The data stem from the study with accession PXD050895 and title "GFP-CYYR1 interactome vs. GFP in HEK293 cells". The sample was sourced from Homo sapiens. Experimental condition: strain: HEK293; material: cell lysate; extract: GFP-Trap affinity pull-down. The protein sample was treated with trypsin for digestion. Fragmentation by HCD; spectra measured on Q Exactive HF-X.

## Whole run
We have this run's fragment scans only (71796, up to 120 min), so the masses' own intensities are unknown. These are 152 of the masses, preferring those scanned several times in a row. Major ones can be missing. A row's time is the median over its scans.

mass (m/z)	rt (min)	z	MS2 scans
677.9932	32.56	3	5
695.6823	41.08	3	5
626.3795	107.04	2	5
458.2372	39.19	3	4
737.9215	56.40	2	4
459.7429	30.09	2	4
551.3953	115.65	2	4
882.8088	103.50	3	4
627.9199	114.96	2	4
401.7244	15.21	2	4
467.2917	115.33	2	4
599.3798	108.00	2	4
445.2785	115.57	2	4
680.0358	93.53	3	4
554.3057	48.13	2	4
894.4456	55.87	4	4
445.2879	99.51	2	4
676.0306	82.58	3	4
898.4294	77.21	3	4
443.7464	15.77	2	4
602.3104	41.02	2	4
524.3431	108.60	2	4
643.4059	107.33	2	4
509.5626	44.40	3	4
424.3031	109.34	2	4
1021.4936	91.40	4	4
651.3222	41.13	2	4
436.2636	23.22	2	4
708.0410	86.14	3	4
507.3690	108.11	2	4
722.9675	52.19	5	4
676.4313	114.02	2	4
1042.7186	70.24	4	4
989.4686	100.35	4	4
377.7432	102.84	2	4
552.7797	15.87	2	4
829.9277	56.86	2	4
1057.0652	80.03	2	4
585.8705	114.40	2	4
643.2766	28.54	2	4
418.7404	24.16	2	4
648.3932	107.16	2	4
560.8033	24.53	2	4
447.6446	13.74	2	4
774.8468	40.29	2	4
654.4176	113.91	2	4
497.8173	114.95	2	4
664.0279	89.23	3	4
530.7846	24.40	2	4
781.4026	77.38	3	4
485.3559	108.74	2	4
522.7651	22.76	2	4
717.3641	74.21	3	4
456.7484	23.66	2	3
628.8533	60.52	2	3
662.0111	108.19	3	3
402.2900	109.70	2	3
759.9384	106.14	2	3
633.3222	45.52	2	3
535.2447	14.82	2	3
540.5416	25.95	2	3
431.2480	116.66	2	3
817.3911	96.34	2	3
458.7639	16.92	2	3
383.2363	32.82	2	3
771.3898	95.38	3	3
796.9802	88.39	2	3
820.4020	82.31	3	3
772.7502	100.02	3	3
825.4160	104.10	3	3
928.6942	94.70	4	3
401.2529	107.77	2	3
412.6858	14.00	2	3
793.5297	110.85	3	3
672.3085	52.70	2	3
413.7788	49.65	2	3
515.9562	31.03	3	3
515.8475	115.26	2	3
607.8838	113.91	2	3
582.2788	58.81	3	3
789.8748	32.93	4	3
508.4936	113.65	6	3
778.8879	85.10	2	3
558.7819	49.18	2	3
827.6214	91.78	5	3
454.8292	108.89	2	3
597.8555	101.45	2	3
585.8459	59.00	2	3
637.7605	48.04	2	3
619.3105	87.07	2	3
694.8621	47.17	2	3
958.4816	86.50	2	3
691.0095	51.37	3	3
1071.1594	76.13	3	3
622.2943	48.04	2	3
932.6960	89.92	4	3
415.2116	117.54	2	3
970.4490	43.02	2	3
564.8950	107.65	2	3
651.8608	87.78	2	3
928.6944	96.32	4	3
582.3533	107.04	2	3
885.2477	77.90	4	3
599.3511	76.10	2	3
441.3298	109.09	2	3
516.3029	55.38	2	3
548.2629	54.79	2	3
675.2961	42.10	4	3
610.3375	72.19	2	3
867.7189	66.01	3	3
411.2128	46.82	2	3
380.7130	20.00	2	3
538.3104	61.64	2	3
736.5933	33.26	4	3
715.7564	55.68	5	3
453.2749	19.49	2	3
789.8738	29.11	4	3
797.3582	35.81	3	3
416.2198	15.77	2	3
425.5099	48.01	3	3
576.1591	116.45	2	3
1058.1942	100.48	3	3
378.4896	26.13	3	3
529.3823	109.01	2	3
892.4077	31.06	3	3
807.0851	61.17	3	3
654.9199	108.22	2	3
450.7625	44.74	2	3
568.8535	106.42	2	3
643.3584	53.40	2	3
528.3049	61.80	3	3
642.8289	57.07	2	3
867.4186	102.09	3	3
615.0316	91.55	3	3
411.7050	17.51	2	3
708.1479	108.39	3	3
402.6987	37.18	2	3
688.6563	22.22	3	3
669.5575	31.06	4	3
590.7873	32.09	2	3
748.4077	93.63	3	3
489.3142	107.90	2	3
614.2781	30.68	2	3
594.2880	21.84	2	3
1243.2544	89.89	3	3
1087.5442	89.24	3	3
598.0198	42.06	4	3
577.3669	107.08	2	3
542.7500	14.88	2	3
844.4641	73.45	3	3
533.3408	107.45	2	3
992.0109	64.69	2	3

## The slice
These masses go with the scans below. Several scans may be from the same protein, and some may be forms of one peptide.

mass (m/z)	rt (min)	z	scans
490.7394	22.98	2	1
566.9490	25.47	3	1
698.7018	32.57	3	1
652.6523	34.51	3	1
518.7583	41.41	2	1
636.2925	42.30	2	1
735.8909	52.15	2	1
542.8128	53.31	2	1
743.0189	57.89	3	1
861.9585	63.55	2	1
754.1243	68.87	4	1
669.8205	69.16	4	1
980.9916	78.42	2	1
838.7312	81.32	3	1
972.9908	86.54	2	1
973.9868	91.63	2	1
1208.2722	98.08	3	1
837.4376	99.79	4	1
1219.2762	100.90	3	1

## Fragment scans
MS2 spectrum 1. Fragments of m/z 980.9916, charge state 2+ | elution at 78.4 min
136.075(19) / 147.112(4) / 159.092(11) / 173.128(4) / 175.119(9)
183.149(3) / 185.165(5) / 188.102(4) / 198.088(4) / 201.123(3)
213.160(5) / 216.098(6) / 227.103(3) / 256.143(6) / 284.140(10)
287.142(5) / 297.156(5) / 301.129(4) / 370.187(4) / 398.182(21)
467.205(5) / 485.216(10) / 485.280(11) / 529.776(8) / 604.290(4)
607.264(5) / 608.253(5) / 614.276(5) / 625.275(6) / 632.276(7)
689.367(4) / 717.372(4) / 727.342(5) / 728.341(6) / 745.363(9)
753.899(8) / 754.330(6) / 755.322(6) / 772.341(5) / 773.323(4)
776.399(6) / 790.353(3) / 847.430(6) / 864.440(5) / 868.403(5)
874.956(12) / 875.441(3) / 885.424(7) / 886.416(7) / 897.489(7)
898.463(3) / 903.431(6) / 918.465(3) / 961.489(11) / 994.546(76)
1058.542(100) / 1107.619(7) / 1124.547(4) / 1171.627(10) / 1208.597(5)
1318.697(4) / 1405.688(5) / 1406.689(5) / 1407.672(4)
Best match: SAPWNSFLPPPPPM(ox)PGPR, 90%
Protein: Survival motor neuron protein (SMN1, Q16637)
Peak labels: {"1058.542": "y10", "994.546": "y10-CH4SO", "398.182": "internal-PWN", "961.489": "y9", "159.092": "W immonium", "485.216": "internal-PWNS", "1171.627": "y11", "745.363": "internal-PWNSFL", "175.119": "y1", "529.776": "y10^2", "897.489": "y9-CH4SO", "885.424": "b8-H2O", "886.416": "b8-NH3", "625.275": "b6-H2O", "903.431": "b8", "772.341": "b7-H2O", "864.440": "y8", "1318.697": "y12", "773.323": "b7-NH3", "875.441": "a8", "790.353": "b7"}

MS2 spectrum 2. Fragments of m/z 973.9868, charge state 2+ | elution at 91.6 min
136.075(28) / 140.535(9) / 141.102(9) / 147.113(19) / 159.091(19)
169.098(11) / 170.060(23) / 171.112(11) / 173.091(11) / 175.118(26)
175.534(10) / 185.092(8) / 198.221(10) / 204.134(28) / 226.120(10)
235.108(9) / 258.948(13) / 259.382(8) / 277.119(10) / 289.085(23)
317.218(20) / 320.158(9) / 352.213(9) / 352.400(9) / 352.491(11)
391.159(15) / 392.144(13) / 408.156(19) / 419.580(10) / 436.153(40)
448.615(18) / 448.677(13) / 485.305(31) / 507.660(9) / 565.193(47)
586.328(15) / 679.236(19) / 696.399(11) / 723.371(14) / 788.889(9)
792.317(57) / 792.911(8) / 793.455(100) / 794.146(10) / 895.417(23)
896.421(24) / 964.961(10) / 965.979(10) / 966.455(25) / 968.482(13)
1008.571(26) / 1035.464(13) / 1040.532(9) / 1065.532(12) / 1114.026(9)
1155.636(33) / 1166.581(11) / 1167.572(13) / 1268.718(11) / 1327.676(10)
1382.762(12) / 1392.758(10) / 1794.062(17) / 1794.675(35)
Best match: (ac)-MDFENLFSKPPNPALGK, 99%
Protein: Zinc finger CCCH domain-containing protein 8 (ZC3H8, Q8N5P1)
Peak labels: {"793.455": "y8", "792.317": "b6", "565.193": "b4", "436.153": "b3", "1155.636": "y11", "485.305": "y5", "204.134": "y2", "1008.571": "y10", "289.085": "b2", "317.218": "y3", "408.156": "a3", "147.113": "y1", "679.236": "b5", "391.159": "internal-FEN", "392.144": "internal-DFE", "1382.762": "y13", "1268.718": "y12", "169.098": "internal-PA", "696.399": "y7", "171.112": "internal-LG", "277.119": "internal-FE", "964.961": "parent-H2O^2", "141.102": "internal-PA-CO", "235.108": "internal-FS"}

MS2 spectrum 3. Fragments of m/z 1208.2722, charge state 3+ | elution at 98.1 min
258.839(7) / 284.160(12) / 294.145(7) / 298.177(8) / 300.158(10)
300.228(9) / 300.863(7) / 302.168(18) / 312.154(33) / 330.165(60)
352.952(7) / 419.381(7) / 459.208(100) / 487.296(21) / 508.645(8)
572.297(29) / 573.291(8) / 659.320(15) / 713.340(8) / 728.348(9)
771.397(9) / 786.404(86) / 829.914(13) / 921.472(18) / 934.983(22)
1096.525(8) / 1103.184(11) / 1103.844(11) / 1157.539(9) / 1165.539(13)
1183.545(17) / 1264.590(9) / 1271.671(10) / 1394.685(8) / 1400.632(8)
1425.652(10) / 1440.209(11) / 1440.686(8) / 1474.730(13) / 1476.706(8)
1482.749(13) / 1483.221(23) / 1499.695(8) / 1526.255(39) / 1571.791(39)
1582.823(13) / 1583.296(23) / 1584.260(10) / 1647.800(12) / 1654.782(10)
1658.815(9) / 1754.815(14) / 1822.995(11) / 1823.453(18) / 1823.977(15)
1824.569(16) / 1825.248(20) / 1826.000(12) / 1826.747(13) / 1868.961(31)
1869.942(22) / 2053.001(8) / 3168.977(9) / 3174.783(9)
Best match: (ac)-SSLEISSSCFSLETKLPLSPPLVEDSAFEPSRK, 90%
Protein: Molybdopterin synthase catalytic subunit (MOCS2, O96007)
Peak labels: {"459.208": "b4", "786.404": "y14^2", "330.165": "b3", "1526.255": "y28^2", "1571.791": "y14", "312.154": "b3-H2O", "1868.961": "y17", "572.297": "b5", "934.983": "y17^2", "487.296": "y4", "302.168": "a3", "921.472": "y8", "659.320": "b6", "1754.815": "b16", "1165.539": "y10", "1474.730": "y13", "1482.749": "y27^2", "829.914": "y15^2", "1582.823": "y29^2", "300.158": "y5-NH3^2", "728.348": "b7-H2O", "1264.590": "y11", "1658.815": "y15"}

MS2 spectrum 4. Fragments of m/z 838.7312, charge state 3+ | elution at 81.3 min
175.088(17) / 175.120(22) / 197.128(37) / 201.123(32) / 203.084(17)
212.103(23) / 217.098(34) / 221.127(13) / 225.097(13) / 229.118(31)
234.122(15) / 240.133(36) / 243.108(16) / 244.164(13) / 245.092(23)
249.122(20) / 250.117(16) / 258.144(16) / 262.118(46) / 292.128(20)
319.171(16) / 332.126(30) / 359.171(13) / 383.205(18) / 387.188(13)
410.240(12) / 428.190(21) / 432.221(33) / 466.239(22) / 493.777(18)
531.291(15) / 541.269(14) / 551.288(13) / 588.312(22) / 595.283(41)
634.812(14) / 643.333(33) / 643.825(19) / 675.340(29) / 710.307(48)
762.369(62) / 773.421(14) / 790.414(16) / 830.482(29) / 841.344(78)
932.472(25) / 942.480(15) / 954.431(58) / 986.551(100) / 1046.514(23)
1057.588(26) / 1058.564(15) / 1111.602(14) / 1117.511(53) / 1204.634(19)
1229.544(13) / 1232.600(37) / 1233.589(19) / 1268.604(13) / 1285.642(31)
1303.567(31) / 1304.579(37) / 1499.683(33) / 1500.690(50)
Best match: ESGFSYPNFSLPAANGLSSGVGGGGGK, 90%
Protein: Nuclear pore complex protein Nup153 (NUP153, P49790)
Peak labels: {"762.369": "y10", "432.221": "y6", "643.333": "y16^2", "1285.642": "y16", "675.340": "y9", "932.472": "y12", "1046.514": "y13", "588.312": "y8", "531.291": "y7", "634.812": "y16-NH3^2", "1268.604": "y16-NH3", "1229.544": "b11"}
Likely co-fragmented peptide: FNQTYQLAHGTAEEKMPVWYIMDEFGSR (4+), giving y1 175.120, b2 262.118, y3 319.171, y4 466.239, y5 595.283, y6 710.307, y7 841.344, y8 954.431, y10 1303.567

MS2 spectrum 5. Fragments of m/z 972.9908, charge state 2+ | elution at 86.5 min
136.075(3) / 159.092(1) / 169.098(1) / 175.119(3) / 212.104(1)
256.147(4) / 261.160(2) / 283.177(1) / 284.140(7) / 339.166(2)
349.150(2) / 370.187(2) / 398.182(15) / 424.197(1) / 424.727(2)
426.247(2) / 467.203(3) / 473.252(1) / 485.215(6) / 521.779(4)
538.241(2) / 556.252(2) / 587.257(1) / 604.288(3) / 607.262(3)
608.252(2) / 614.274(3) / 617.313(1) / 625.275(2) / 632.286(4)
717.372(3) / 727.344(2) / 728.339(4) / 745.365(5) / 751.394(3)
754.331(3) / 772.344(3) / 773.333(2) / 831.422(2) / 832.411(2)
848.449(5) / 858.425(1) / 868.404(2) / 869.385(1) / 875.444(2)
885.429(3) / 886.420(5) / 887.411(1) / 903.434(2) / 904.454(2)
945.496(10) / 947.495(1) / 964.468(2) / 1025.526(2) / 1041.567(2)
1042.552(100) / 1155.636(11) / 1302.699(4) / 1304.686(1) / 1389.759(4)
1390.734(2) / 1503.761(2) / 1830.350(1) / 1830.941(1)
Compared with scan 1, this peptide measures about 16.00 Da lighter. The peaks in common include scan 1's b8 and y1. Moved by the same mass, divided by the ion's charge: scan 1's y8 to 848.449, y9 to 945.496, y10 to 1042.552, y10^2 to 521.779, y11 to 1155.636.
Best match: SAPWNSFLPPPPPMPGPR, 99%
Protein: Survival motor neuron protein (SMN1, Q16637)
Peak labels: {"1042.552": "y10", "398.182": "internal-PWN", "1155.636": "y11", "945.496": "y9", "284.140": "internal-PW", "485.215": "internal-PWNS", "848.449": "y8", "886.420": "b8-NH3", "745.365": "internal-PWNSFL", "521.779": "y10^2", "1302.699": "y12", "256.147": "internal-PW-CO", "632.286": "internal-PWNSF", "885.429": "b8-H2O", "175.119": "y1", "772.344": "b7-H2O", "751.394": "y7", "903.434": "b8", "625.275": "b6-H2O", "426.247": "y4", "964.468": "parent-NH3^2", "773.333": "b7-NH3", "1503.761": "y14", "261.160": "internal-FL", "1025.526": "y10-NH3", "831.422": "y8-NH3", "875.444": "a8", "349.150": "internal-NSF", "538.241": "b5-H2O", "556.252": "b5", "159.092": "W immonium", "424.197": "b4-H2O", "169.098": "internal-AP", "473.252": "y9^2", "617.313": "internal-PPPPPM"}

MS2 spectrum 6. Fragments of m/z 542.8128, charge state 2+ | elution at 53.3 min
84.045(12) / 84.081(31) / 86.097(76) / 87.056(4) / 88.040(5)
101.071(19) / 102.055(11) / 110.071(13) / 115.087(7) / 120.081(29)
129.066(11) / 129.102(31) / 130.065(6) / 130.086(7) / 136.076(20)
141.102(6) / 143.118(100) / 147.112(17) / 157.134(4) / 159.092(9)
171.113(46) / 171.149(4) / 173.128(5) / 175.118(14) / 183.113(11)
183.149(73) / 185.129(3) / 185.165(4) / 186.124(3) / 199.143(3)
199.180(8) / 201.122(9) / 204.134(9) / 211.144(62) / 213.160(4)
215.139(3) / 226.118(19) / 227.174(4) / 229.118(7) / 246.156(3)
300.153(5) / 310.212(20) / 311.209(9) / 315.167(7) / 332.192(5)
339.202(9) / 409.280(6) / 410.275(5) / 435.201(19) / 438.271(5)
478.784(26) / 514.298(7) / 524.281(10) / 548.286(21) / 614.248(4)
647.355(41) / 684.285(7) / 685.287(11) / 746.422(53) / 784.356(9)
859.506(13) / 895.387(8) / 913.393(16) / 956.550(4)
Best match: GAPLVVICQGK, 99%
Protein: Dihydropyrimidinase-related protein 3 (DPYSL3, Q14195)
Peak labels: {"86.097": "L/I immonium", "746.422": "y7", "647.355": "y6", "84.081": "K-NH3 immonium", "129.102": "y1-H2O", "478.784": "y9^2", "548.286": "y5", "310.212": "internal-PLV", "226.118": "b3", "101.071": "a2", "435.201": "y4", "147.112": "y1", "859.506": "y8", "84.045": "Q-NH3 immonium", "129.066": "b2", "339.202": "b4", "204.134": "y2", "311.209": "a4", "315.167": "y3-NH3", "514.298": "y10^2", "130.086": "y1-NH3", "409.280": "internal-PLVV", "438.271": "b5", "332.192": "y3", "410.275": "a5", "956.550": "y9", "186.124": "y2-H2O"}

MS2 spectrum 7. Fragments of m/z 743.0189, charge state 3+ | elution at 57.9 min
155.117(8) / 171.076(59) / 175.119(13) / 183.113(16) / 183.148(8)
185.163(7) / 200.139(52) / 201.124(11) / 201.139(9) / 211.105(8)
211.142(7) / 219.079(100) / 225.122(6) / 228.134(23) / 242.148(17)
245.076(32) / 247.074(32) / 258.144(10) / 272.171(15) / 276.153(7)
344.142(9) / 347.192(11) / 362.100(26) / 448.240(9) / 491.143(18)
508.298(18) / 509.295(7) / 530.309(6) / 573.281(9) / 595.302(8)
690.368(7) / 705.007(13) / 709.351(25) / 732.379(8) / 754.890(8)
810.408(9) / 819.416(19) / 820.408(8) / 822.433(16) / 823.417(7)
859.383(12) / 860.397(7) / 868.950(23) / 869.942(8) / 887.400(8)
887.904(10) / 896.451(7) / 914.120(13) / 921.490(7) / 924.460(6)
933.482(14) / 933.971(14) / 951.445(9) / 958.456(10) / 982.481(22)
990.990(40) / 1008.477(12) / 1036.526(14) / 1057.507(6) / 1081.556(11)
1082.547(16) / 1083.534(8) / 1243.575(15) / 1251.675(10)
Best match: DMDEVEEKSKDVINFTAEK, 99%
Protein: Molybdopterin synthase catalytic subunit (MOCS2, O96007)
Peak labels: {"219.079": "a2", "200.139": "internal-IN-CO", "990.990": "y17^2", "245.076": "internal-DE", "247.074": "b2", "362.100": "b3", "709.351": "y6", "868.950": "y15^2", "228.134": "internal-IN", "982.481": "y17-NH3^2", "819.416": "y14^2", "491.143": "b4", "822.433": "y7", "1036.526": "y9", "933.482": "y16^2", "347.192": "y3", "1251.675": "y11", "258.144": "y2-H2O", "810.408": "y14-H2O^2", "448.240": "y4", "344.142": "internal-DEV", "754.890": "y13^2", "595.302": "y5", "921.490": "y8", "690.368": "y12^2", "276.153": "y2", "924.460": "y16-H2O^2"}

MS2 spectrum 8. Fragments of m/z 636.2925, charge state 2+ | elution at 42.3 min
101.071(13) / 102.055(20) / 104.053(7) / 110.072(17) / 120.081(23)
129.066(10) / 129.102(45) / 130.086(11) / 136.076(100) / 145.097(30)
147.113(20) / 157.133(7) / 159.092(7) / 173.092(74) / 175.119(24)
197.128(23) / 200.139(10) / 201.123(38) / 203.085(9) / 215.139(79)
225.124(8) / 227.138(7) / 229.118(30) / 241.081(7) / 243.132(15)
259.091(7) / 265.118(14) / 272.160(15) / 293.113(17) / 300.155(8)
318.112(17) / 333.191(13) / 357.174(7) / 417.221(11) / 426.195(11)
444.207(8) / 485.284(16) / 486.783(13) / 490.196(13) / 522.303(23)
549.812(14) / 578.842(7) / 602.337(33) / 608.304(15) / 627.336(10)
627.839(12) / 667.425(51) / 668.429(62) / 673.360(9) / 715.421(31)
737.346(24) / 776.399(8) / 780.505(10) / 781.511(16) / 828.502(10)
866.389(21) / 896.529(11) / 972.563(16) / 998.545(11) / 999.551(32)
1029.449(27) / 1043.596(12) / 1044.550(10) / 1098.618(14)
Best match: EIYEESSTWK, 99%
Protein: Molybdopterin synthase catalytic subunit (MOCS2, O96007)
Peak labels: {"136.076": "Y immonium", "215.139": "a2", "129.102": "y1-H2O", "1029.449": "y8", "737.346": "y6", "866.389": "y7", "147.113": "y1", "102.055": "a1", "608.304": "y5", "243.132": "b2", "333.191": "y2", "130.086": "y1-NH3", "225.124": "b2-H2O", "159.092": "W immonium"}
Likely co-fragmented peptide: TAVCDIPPRGLK (2+), giving b2 173.092, b3 272.160, b5 490.196, y6 667.425, y7 780.505, y9 998.545

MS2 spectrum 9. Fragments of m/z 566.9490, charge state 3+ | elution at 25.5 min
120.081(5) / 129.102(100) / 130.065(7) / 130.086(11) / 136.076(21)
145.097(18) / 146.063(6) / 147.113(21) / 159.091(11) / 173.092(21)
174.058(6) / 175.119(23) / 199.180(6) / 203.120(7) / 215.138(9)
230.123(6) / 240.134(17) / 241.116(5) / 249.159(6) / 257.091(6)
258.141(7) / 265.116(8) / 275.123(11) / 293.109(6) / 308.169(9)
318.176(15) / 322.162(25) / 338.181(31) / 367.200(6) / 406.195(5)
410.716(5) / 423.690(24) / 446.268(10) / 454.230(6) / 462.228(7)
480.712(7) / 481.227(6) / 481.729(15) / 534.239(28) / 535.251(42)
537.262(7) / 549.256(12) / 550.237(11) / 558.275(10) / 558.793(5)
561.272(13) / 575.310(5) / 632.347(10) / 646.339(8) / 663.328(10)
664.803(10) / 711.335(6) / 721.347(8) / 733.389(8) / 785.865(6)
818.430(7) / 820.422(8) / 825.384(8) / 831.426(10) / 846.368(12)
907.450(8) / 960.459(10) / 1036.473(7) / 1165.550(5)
Best match: KEIYEESSTWKGNK, 99%
Protein: Molybdopterin synthase catalytic subunit (MOCS2, O96007)
Peak labels: {"129.102": "y1-H2O", "534.239": "b9^2", "136.076": "Y immonium", "147.113": "y1", "240.134": "b2-H2O", "318.176": "y3", "561.272": "parent-NH3^3", "130.086": "y1-NH3", "159.091": "W immonium", "446.268": "y4", "663.328": "b5", "632.347": "y5", "664.803": "y11^2", "308.169": "y5-NH3^2", "907.450": "y8", "733.389": "y6", "721.347": "y12^2", "820.422": "y7", "258.141": "b2", "785.865": "y13^2", "711.335": "b12-NH3^2", "367.200": "y6^2", "454.230": "y8^2", "406.195": "internal-EIY", "1165.550": "y10", "241.116": "b2-NH3", "410.716": "y7^2"}

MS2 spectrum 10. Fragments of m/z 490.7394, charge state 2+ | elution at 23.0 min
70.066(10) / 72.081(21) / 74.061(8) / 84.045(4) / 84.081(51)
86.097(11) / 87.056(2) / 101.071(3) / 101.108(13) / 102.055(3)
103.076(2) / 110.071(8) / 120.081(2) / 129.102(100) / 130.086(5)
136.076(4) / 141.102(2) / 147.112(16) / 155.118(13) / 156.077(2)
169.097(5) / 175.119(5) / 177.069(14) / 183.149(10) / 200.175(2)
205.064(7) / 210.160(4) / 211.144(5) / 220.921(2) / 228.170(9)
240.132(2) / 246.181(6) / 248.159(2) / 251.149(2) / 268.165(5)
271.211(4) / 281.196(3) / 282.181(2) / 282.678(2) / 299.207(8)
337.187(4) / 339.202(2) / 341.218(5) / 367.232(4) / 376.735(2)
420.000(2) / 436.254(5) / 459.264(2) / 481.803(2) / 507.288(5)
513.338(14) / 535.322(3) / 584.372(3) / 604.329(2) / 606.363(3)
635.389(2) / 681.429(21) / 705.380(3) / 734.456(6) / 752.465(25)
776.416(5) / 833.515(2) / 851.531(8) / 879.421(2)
Best match: TCATDLQTK, 90%
Protein: 3'(2'),5'-bisphosphate nucleotidase 1 (BPNT1, O95861)
Peak labels: {"129.102": "y1-H2O", "84.081": "K-NH3 immonium", "147.112": "y1", "177.069": "a2", "101.108": "K immonium", "86.097": "L/I immonium", "74.061": "a1", "205.064": "b2", "130.086": "y1-NH3", "776.416": "y7", "84.045": "Q-NH3 immonium", "101.071": "Q immonium", "705.380": "y6", "604.329": "y5", "879.421": "y8", "248.159": "y2"}
Likely co-fragmented peptide: KVAPAPAVVK (2+), giving b2 228.170, y2 246.181, b3 299.207, y5 513.338, y6 584.372, b7 635.389, y7 681.429, b8 734.456, y8 752.465, y9 851.531

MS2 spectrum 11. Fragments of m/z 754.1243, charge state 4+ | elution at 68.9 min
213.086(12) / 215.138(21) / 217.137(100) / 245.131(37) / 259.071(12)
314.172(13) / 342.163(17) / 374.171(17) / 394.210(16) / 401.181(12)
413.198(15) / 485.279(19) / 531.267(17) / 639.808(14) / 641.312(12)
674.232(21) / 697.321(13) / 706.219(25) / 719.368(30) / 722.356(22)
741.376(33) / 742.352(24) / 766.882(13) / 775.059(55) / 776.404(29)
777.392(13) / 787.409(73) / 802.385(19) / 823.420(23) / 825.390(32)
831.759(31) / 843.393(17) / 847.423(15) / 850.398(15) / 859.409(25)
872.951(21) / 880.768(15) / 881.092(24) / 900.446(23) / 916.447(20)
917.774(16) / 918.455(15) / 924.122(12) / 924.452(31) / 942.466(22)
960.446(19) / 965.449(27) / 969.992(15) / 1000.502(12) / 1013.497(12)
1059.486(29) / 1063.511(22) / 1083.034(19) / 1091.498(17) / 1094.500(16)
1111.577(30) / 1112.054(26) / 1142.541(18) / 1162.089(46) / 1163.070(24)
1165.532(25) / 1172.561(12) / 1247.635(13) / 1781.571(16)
Best match: MLEM(ox)GITGPEGHVLSRPEELEAEAVFR, 90%
Protein: Dihydropyrimidinase-related protein 3 (DPYSL3, Q14195)
Peak labels: {"217.137": "a2", "775.059": "y21^3", "1162.089": "y21^2", "245.131": "b2", "741.376": "y20^3", "831.759": "y23^3", "1111.577": "y20^2", "823.420": "y14^2", "722.356": "y19^3", "872.951": "y15^2", "1083.034": "y19^2", "374.171": "b3", "969.992": "y17^2", "880.768": "y24^3", "766.882": "y13^2"}

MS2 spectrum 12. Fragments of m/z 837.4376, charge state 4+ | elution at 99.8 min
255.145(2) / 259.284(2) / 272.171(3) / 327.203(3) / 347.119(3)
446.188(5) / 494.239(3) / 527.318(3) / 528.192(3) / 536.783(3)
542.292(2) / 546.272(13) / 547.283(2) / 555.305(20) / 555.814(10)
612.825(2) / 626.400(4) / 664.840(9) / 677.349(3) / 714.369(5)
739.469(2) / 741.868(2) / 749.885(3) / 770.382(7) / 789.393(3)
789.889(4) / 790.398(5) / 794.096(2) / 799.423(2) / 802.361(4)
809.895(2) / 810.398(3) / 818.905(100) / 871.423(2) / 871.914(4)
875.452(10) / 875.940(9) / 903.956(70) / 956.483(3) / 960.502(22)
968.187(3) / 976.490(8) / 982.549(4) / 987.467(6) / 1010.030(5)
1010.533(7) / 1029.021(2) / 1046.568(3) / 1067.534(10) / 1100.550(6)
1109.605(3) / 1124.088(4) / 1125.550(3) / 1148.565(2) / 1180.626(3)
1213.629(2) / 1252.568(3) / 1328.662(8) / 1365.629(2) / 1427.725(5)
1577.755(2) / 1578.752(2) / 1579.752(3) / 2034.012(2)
Best match: GSSDVDQLGKILDVIGLPGEEDWPRDVALPR, 99%
Protein: Cyclin-dependent kinase 6 (CDK6, Q00534)
Peak labels: {"818.905": "y14^2", "903.956": "y16^2", "960.502": "y17^2", "555.305": "y9^2", "546.272": "y14^3", "875.452": "y15^2", "1067.534": "y19^2", "664.840": "b13^2", "1328.662": "b13", "770.382": "y13^2", "1010.533": "y18^2+i", "1100.550": "b11", "987.467": "b10", "714.369": "b14^2", "1427.725": "b14", "1010.030": "y18^2", "446.188": "b5", "802.361": "b8", "1124.088": "y20^2", "810.398": "y14-NH3^2", "528.192": "internal-PGEED", "1109.605": "y9", "677.349": "y11^2", "272.171": "y2", "347.119": "b4", "1180.626": "y21^2", "494.239": "b10^2", "741.868": "y12^2", "1213.629": "b12", "612.825": "y10^2", "799.423": "b16^2", "809.895": "y14-H2O^2", "255.145": "y2-NH3"}

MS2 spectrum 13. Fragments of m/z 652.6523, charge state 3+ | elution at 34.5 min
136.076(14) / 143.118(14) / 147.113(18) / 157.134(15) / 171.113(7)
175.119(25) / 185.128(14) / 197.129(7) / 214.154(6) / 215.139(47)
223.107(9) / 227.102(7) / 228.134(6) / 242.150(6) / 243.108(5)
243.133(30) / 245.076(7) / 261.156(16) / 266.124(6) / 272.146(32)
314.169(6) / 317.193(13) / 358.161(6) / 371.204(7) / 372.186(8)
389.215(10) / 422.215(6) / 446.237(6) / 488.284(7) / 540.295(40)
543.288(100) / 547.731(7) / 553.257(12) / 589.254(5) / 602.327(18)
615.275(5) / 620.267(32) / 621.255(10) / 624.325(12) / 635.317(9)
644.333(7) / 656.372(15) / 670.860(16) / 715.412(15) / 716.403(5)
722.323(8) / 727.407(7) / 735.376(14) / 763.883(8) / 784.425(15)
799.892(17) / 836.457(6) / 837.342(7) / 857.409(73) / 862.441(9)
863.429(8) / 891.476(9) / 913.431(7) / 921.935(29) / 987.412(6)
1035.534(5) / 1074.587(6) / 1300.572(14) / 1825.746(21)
Best match: LEDEEARGSGGAGALPEAAR, 99%
Protein: tRNA (guanosine(18)-2'-O)-methyltransferase TARBP1 (TARBP1, Q13395)
Peak labels: {"543.288": "y5", "857.409": "y18^2", "215.139": "a2", "272.146": "y5^2", "243.133": "b2", "921.935": "y19^2", "175.119": "y1", "799.892": "y17^2", "670.860": "y15^2", "656.372": "y6", "784.425": "y8", "157.134": "internal-AL-CO", "1300.572": "b14", "735.376": "y16^2", "185.128": "internal-AL", "317.193": "y3", "245.076": "internal-ED", "227.102": "internal-PE", "727.407": "y7", "242.150": "internal-GAL", "358.161": "b3", "446.237": "y4", "615.275": "b13^2", "243.108": "internal-GGAG"}

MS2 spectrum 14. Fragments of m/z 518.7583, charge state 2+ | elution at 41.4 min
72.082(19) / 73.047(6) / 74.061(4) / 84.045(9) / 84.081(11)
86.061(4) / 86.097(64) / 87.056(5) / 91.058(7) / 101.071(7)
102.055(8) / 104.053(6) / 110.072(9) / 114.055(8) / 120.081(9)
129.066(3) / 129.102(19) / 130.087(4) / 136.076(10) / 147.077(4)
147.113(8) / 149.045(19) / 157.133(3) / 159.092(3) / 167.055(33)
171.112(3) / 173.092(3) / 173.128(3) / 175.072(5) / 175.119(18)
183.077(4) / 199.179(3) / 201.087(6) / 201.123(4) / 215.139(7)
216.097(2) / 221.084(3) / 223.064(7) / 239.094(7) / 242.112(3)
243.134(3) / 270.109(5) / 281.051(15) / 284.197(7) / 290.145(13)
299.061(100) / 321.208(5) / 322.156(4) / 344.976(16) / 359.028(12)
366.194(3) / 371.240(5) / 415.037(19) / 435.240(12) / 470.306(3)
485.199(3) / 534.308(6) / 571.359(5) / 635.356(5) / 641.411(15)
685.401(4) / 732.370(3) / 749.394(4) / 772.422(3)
Best match: (ac)-ASSNTVLM(ox)R, 99%
Protein: 3'(2'),5'-bisphosphate nucleotidase 1 (BPNT1, O95861)
Peak labels: {"86.097": "L/I immonium", "72.082": "V immonium", "175.119": "y1", "435.240": "y3", "114.055": "b1", "104.053": "M immonium", "201.087": "b2", "534.308": "y4", "635.356": "y5", "270.109": "b3-H2O", "571.359": "y5-CH4SO", "371.240": "y3-CH4SO", "87.056": "N immonium", "86.061": "a1", "74.061": "T immonium", "322.156": "y2", "749.394": "y6", "685.401": "y6-CH4SO", "183.077": "b2-H2O", "732.370": "y6-NH3", "173.092": "a2", "366.194": "y6-H2O^2", "470.306": "y4-CH4SO", "485.199": "b5-H2O"}

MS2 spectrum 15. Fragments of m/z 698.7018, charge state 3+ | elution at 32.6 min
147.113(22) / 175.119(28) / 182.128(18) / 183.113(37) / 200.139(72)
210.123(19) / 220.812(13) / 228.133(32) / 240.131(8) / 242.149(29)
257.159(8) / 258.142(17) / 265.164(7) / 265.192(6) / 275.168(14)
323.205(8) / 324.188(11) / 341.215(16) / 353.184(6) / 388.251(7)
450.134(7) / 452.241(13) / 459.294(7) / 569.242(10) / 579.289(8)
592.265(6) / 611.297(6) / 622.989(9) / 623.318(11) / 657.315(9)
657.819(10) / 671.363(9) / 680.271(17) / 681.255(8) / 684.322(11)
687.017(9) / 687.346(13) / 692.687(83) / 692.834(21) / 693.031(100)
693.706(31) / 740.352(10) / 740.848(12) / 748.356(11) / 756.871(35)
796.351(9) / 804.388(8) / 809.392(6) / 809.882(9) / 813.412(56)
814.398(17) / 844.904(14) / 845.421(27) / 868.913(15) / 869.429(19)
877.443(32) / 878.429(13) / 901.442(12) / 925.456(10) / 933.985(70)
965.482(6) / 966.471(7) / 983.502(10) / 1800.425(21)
Best match: QVLQLQASHRESEEALQK, 99%
Protein: Ribosome-binding protein 1 (RRBP1, Q9P2E9)
Peak labels: {"693.031": "parent-NH3^3", "692.687": "parent-H2O^3", "200.139": "a2", "933.985": "y16^2", "813.412": "y14^2", "756.871": "y13^2", "877.443": "y15^2", "228.133": "b2", "242.149": "internal-LQ", "845.421": "b15-NH3^2", "147.113": "y1", "692.834": "y12^2", "210.123": "b2-H2O", "258.142": "y2-NH3", "341.215": "b3", "868.913": "y15-NH3^2", "844.904": "b15-H2O^2", "275.168": "y2", "452.241": "b4-NH3", "901.442": "b16-H2O^2", "623.318": "y16^3+i", "748.356": "y13-NH3^2", "324.188": "b3-NH3", "684.322": "y12-NH3^2", "983.502": "y17^2", "657.819": "y11^2+i", "925.456": "y16-NH3^2", "809.882": "b14-NH3^2", "657.315": "y11^2", "622.989": "y16^3", "323.205": "b3-H2O", "257.159": "y2-H2O", "388.251": "y3", "459.294": "y4", "809.392": "b14-H2O^2", "965.482": "b17-H2O^2"}

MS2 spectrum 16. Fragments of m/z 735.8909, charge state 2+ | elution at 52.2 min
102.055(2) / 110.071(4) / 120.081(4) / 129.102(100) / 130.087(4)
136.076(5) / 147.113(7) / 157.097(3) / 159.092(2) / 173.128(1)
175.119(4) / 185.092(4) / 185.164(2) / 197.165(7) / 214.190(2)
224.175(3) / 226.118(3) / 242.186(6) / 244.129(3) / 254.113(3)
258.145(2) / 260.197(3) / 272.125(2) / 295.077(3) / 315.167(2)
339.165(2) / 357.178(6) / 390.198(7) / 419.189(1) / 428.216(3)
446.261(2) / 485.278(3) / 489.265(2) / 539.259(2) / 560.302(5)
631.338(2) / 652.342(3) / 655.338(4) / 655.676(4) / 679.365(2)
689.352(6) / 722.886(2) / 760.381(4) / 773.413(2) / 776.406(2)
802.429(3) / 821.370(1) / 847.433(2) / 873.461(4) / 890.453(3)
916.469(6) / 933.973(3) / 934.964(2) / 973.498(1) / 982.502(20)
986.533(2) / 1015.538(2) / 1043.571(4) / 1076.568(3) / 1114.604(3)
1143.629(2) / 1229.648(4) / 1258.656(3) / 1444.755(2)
Best match: (ac)-AKDAGLIEANGELK, 99%
Protein: Transcription factor Dp-1 (TFDP1, Q14186)
Peak labels: {"129.102": "y1-H2O", "147.113": "y1", "357.178": "b3", "560.302": "y5", "1043.571": "y10", "873.461": "y8", "130.087": "y1-NH3", "760.381": "y7", "1229.648": "y12", "428.216": "b4", "260.197": "y2", "1114.604": "y11", "339.165": "b3-H2O", "679.365": "y13^2", "102.055": "E immonium", "631.338": "y6", "446.261": "y4", "986.533": "y9"}
Likely co-fragmented peptide: KIPSSFTSVDKVNIEAVGGEK (3+), giving b2 242.186, y4 390.198, y5 489.265, y8 802.429, y9 916.469, y10 1015.538, y11 1143.629, y12 1258.656, y14 1444.755

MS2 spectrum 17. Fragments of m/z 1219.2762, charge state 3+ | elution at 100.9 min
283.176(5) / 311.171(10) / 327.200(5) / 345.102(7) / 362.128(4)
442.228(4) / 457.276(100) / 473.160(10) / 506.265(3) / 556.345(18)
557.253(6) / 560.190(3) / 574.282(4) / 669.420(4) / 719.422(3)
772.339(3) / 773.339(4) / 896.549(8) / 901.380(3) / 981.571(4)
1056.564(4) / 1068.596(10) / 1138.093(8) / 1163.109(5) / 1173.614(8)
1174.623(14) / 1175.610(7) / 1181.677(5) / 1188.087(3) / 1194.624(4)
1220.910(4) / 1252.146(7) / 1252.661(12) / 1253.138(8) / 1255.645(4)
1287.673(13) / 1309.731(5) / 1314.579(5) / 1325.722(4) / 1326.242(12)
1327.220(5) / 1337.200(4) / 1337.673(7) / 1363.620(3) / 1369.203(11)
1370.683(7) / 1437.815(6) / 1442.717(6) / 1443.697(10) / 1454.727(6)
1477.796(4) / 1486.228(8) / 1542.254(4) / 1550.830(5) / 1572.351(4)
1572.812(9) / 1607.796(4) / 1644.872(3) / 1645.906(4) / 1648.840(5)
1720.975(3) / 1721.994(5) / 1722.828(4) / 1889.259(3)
Best match: IVNDDQSFYADIYM(ox)EDGLIKQIGDNLIVPGGVK, 99%
Protein: Dihydropyrimidinase-related protein 3 (DPYSL3, Q14195)
Peak labels: {"457.276": "y5", "556.345": "y6", "1287.673": "y24^2", "1369.203": "y25^2", "1068.596": "y11", "473.160": "internal-NDDQ", "311.171": "internal-VPGG", "1486.228": "y27^2", "1138.093": "y21^2", "896.549": "y9", "345.102": "internal-NDD", "1252.146": "y23^2", "557.253": "b5", "1442.717": "y26^2", "1437.815": "y14", "1309.731": "y13", "327.200": "b3", "1314.579": "b23-NH3^2", "1181.677": "y12", "1194.624": "y22^2", "669.420": "y7", "1607.796": "y29^2", "1542.254": "b27-NH3^2", "442.228": "b4", "1337.200": "y25-CH4SO^2", "1056.564": "y20^2", "719.422": "y14^2", "1363.620": "b12-H2O", "772.339": "b7"}

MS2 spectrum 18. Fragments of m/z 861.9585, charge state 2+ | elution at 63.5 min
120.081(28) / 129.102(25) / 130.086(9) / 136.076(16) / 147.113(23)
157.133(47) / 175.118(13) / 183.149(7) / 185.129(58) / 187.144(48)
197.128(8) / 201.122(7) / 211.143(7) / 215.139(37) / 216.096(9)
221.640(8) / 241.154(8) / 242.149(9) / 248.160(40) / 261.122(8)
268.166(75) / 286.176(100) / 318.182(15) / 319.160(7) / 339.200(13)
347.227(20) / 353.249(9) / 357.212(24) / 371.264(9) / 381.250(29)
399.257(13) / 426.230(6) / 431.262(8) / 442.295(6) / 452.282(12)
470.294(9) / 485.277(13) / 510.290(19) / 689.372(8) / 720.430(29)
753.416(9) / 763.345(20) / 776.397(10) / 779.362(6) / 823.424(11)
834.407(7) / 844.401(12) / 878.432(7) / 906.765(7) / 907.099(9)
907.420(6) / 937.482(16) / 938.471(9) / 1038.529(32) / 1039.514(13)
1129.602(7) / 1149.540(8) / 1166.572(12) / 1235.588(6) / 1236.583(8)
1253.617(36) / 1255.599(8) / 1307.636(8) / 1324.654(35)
Best match: AITIASQTNCPLYVTK, 99%
Protein: Dihydropyrimidinase-related protein 3 (DPYSL3, Q14195)
Peak labels: {"286.176": "b3", "268.166": "b3-H2O", "185.129": "b2", "187.144": "internal-IT-CO", "157.133": "a2", "248.160": "y2", "215.139": "internal-IT", "1253.617": "y11", "1324.654": "y12", "1038.529": "y9", "720.430": "y6", "381.250": "b4-H2O", "129.102": "y1-H2O", "147.113": "y1", "347.227": "y3", "510.290": "y4", "937.482": "y8", "136.076": "Y immonium", "399.257": "b4", "1166.572": "y10", "452.282": "b5-H2O", "823.424": "y7", "216.096": "internal-SQ", "371.264": "a4", "130.086": "y1-NH3", "470.294": "b5", "1236.583": "y11-NH3", "1149.540": "y10-NH3", "197.128": "internal-IT-H2O", "1307.636": "y12-NH3", "211.143": "internal-PL", "183.149": "internal-PL-CO", "201.122": "internal-VT", "1235.588": "y11-H2O"}

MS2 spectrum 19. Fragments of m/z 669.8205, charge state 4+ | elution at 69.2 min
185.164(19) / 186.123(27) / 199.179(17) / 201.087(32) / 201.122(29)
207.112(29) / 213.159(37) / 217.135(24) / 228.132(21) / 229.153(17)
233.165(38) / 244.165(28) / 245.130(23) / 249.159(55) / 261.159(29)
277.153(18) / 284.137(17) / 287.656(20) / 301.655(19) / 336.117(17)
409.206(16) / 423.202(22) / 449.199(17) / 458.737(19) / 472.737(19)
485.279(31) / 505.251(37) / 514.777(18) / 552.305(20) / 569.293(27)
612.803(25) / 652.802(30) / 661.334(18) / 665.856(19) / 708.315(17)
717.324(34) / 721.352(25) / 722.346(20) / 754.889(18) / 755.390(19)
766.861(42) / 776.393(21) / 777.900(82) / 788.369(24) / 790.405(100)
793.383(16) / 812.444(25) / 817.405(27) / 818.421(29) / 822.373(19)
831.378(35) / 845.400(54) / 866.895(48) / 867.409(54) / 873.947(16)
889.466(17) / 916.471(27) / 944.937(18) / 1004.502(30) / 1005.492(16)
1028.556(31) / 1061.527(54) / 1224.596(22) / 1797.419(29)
Best match: GRQYPWGVAEVENGEHCDFTILR, 90%
Protein: Septin-7 (SEPTIN7, Q16181)
Peak labels: {"845.400": "b7", "866.895": "y15^2", "766.861": "y13^2", "505.251": "b4", "831.378": "y14^2", "717.324": "y12^2", "652.802": "y11^2", "1004.502": "y8", "817.405": "a7", "788.369": "b6", "423.202": "b7^2", "228.132": "internal-GVA", "822.373": "y14-H2O^2", "472.737": "b8^2", "301.655": "b5^2", "944.937": "y17^2", "708.315": "y12-H2O^2"}
Likely co-fragmented peptide: LYGDVPFIEER (2+), giving b2 277.153, b4 449.199, y6 790.405, y7 889.466, y9 1061.527

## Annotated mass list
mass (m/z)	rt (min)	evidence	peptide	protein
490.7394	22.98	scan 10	TCATDLQTK	BPNT1
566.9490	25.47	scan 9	KEIYEESSTWKGNK	MOCS2
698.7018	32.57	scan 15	QVLQLQASHRESEEALQK	RRBP1
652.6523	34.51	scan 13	LEDEEARGSGGAGALPEAAR	TARBP1
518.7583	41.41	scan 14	(ac)-ASSNTVLM(ox)R	BPNT1
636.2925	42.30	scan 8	EIYEESSTWK	MOCS2
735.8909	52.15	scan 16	(ac)-AKDAGLIEANGELK	TFDP1
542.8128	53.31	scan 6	GAPLVVICQGK	DPYSL3
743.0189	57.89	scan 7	DMDEVEEKSKDVINFTAEK	MOCS2
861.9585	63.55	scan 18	AITIASQTNCPLYVTK	DPYSL3
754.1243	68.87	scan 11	MLEM(ox)GITGPEGHVLSRPEELEAEAVFR	DPYSL3
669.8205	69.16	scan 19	GRQYPWGVAEVENGEHCDFTILR	SEPTIN7
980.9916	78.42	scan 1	SAPWNSFLPPPPPM(ox)PGPR	SMN1
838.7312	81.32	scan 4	ESGFSYPNFSLPAANGLSSGVGGGGGK	NUP153
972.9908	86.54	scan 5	SAPWNSFLPPPPPMPGPR	SMN1
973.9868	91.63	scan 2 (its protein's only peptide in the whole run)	(ac)-MDFENLFSKPPNPALGK	ZC3H8 (rests on one peptide)
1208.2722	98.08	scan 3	(ac)-SSLEISSSCFSLETKLPLSPPLVEDSAFEPSRK	MOCS2
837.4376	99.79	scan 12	GSSDVDQLGKILDVIGLPGEEDWPRDVALPR	CDK6
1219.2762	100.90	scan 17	IVNDDQSFYADIYM(ox)EDGLIKQIGDNLIVPGGVK	DPYSL3

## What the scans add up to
- Scans 3, 7, 8 and 9: 4 peptides of Molybdopterin synthase catalytic subunit (MOCS2, O96007). These scans cover residues 2-53 and 167-180 of its 188 residues.
- Scans 6, 11, 17 and 18: 4 peptides of Dihydropyrimidinase-related protein 3 (DPYSL3, Q14195). These scans cover residues 24-56, 212-254 and 441-451 of its 570 residues.
- Scans 10 and 14: 2 peptides of 3'(2'),5'-bisphosphate nucleotidase 1 (BPNT1, O95861). These scans cover residues 2-10 and 41-49 of its 308 residues.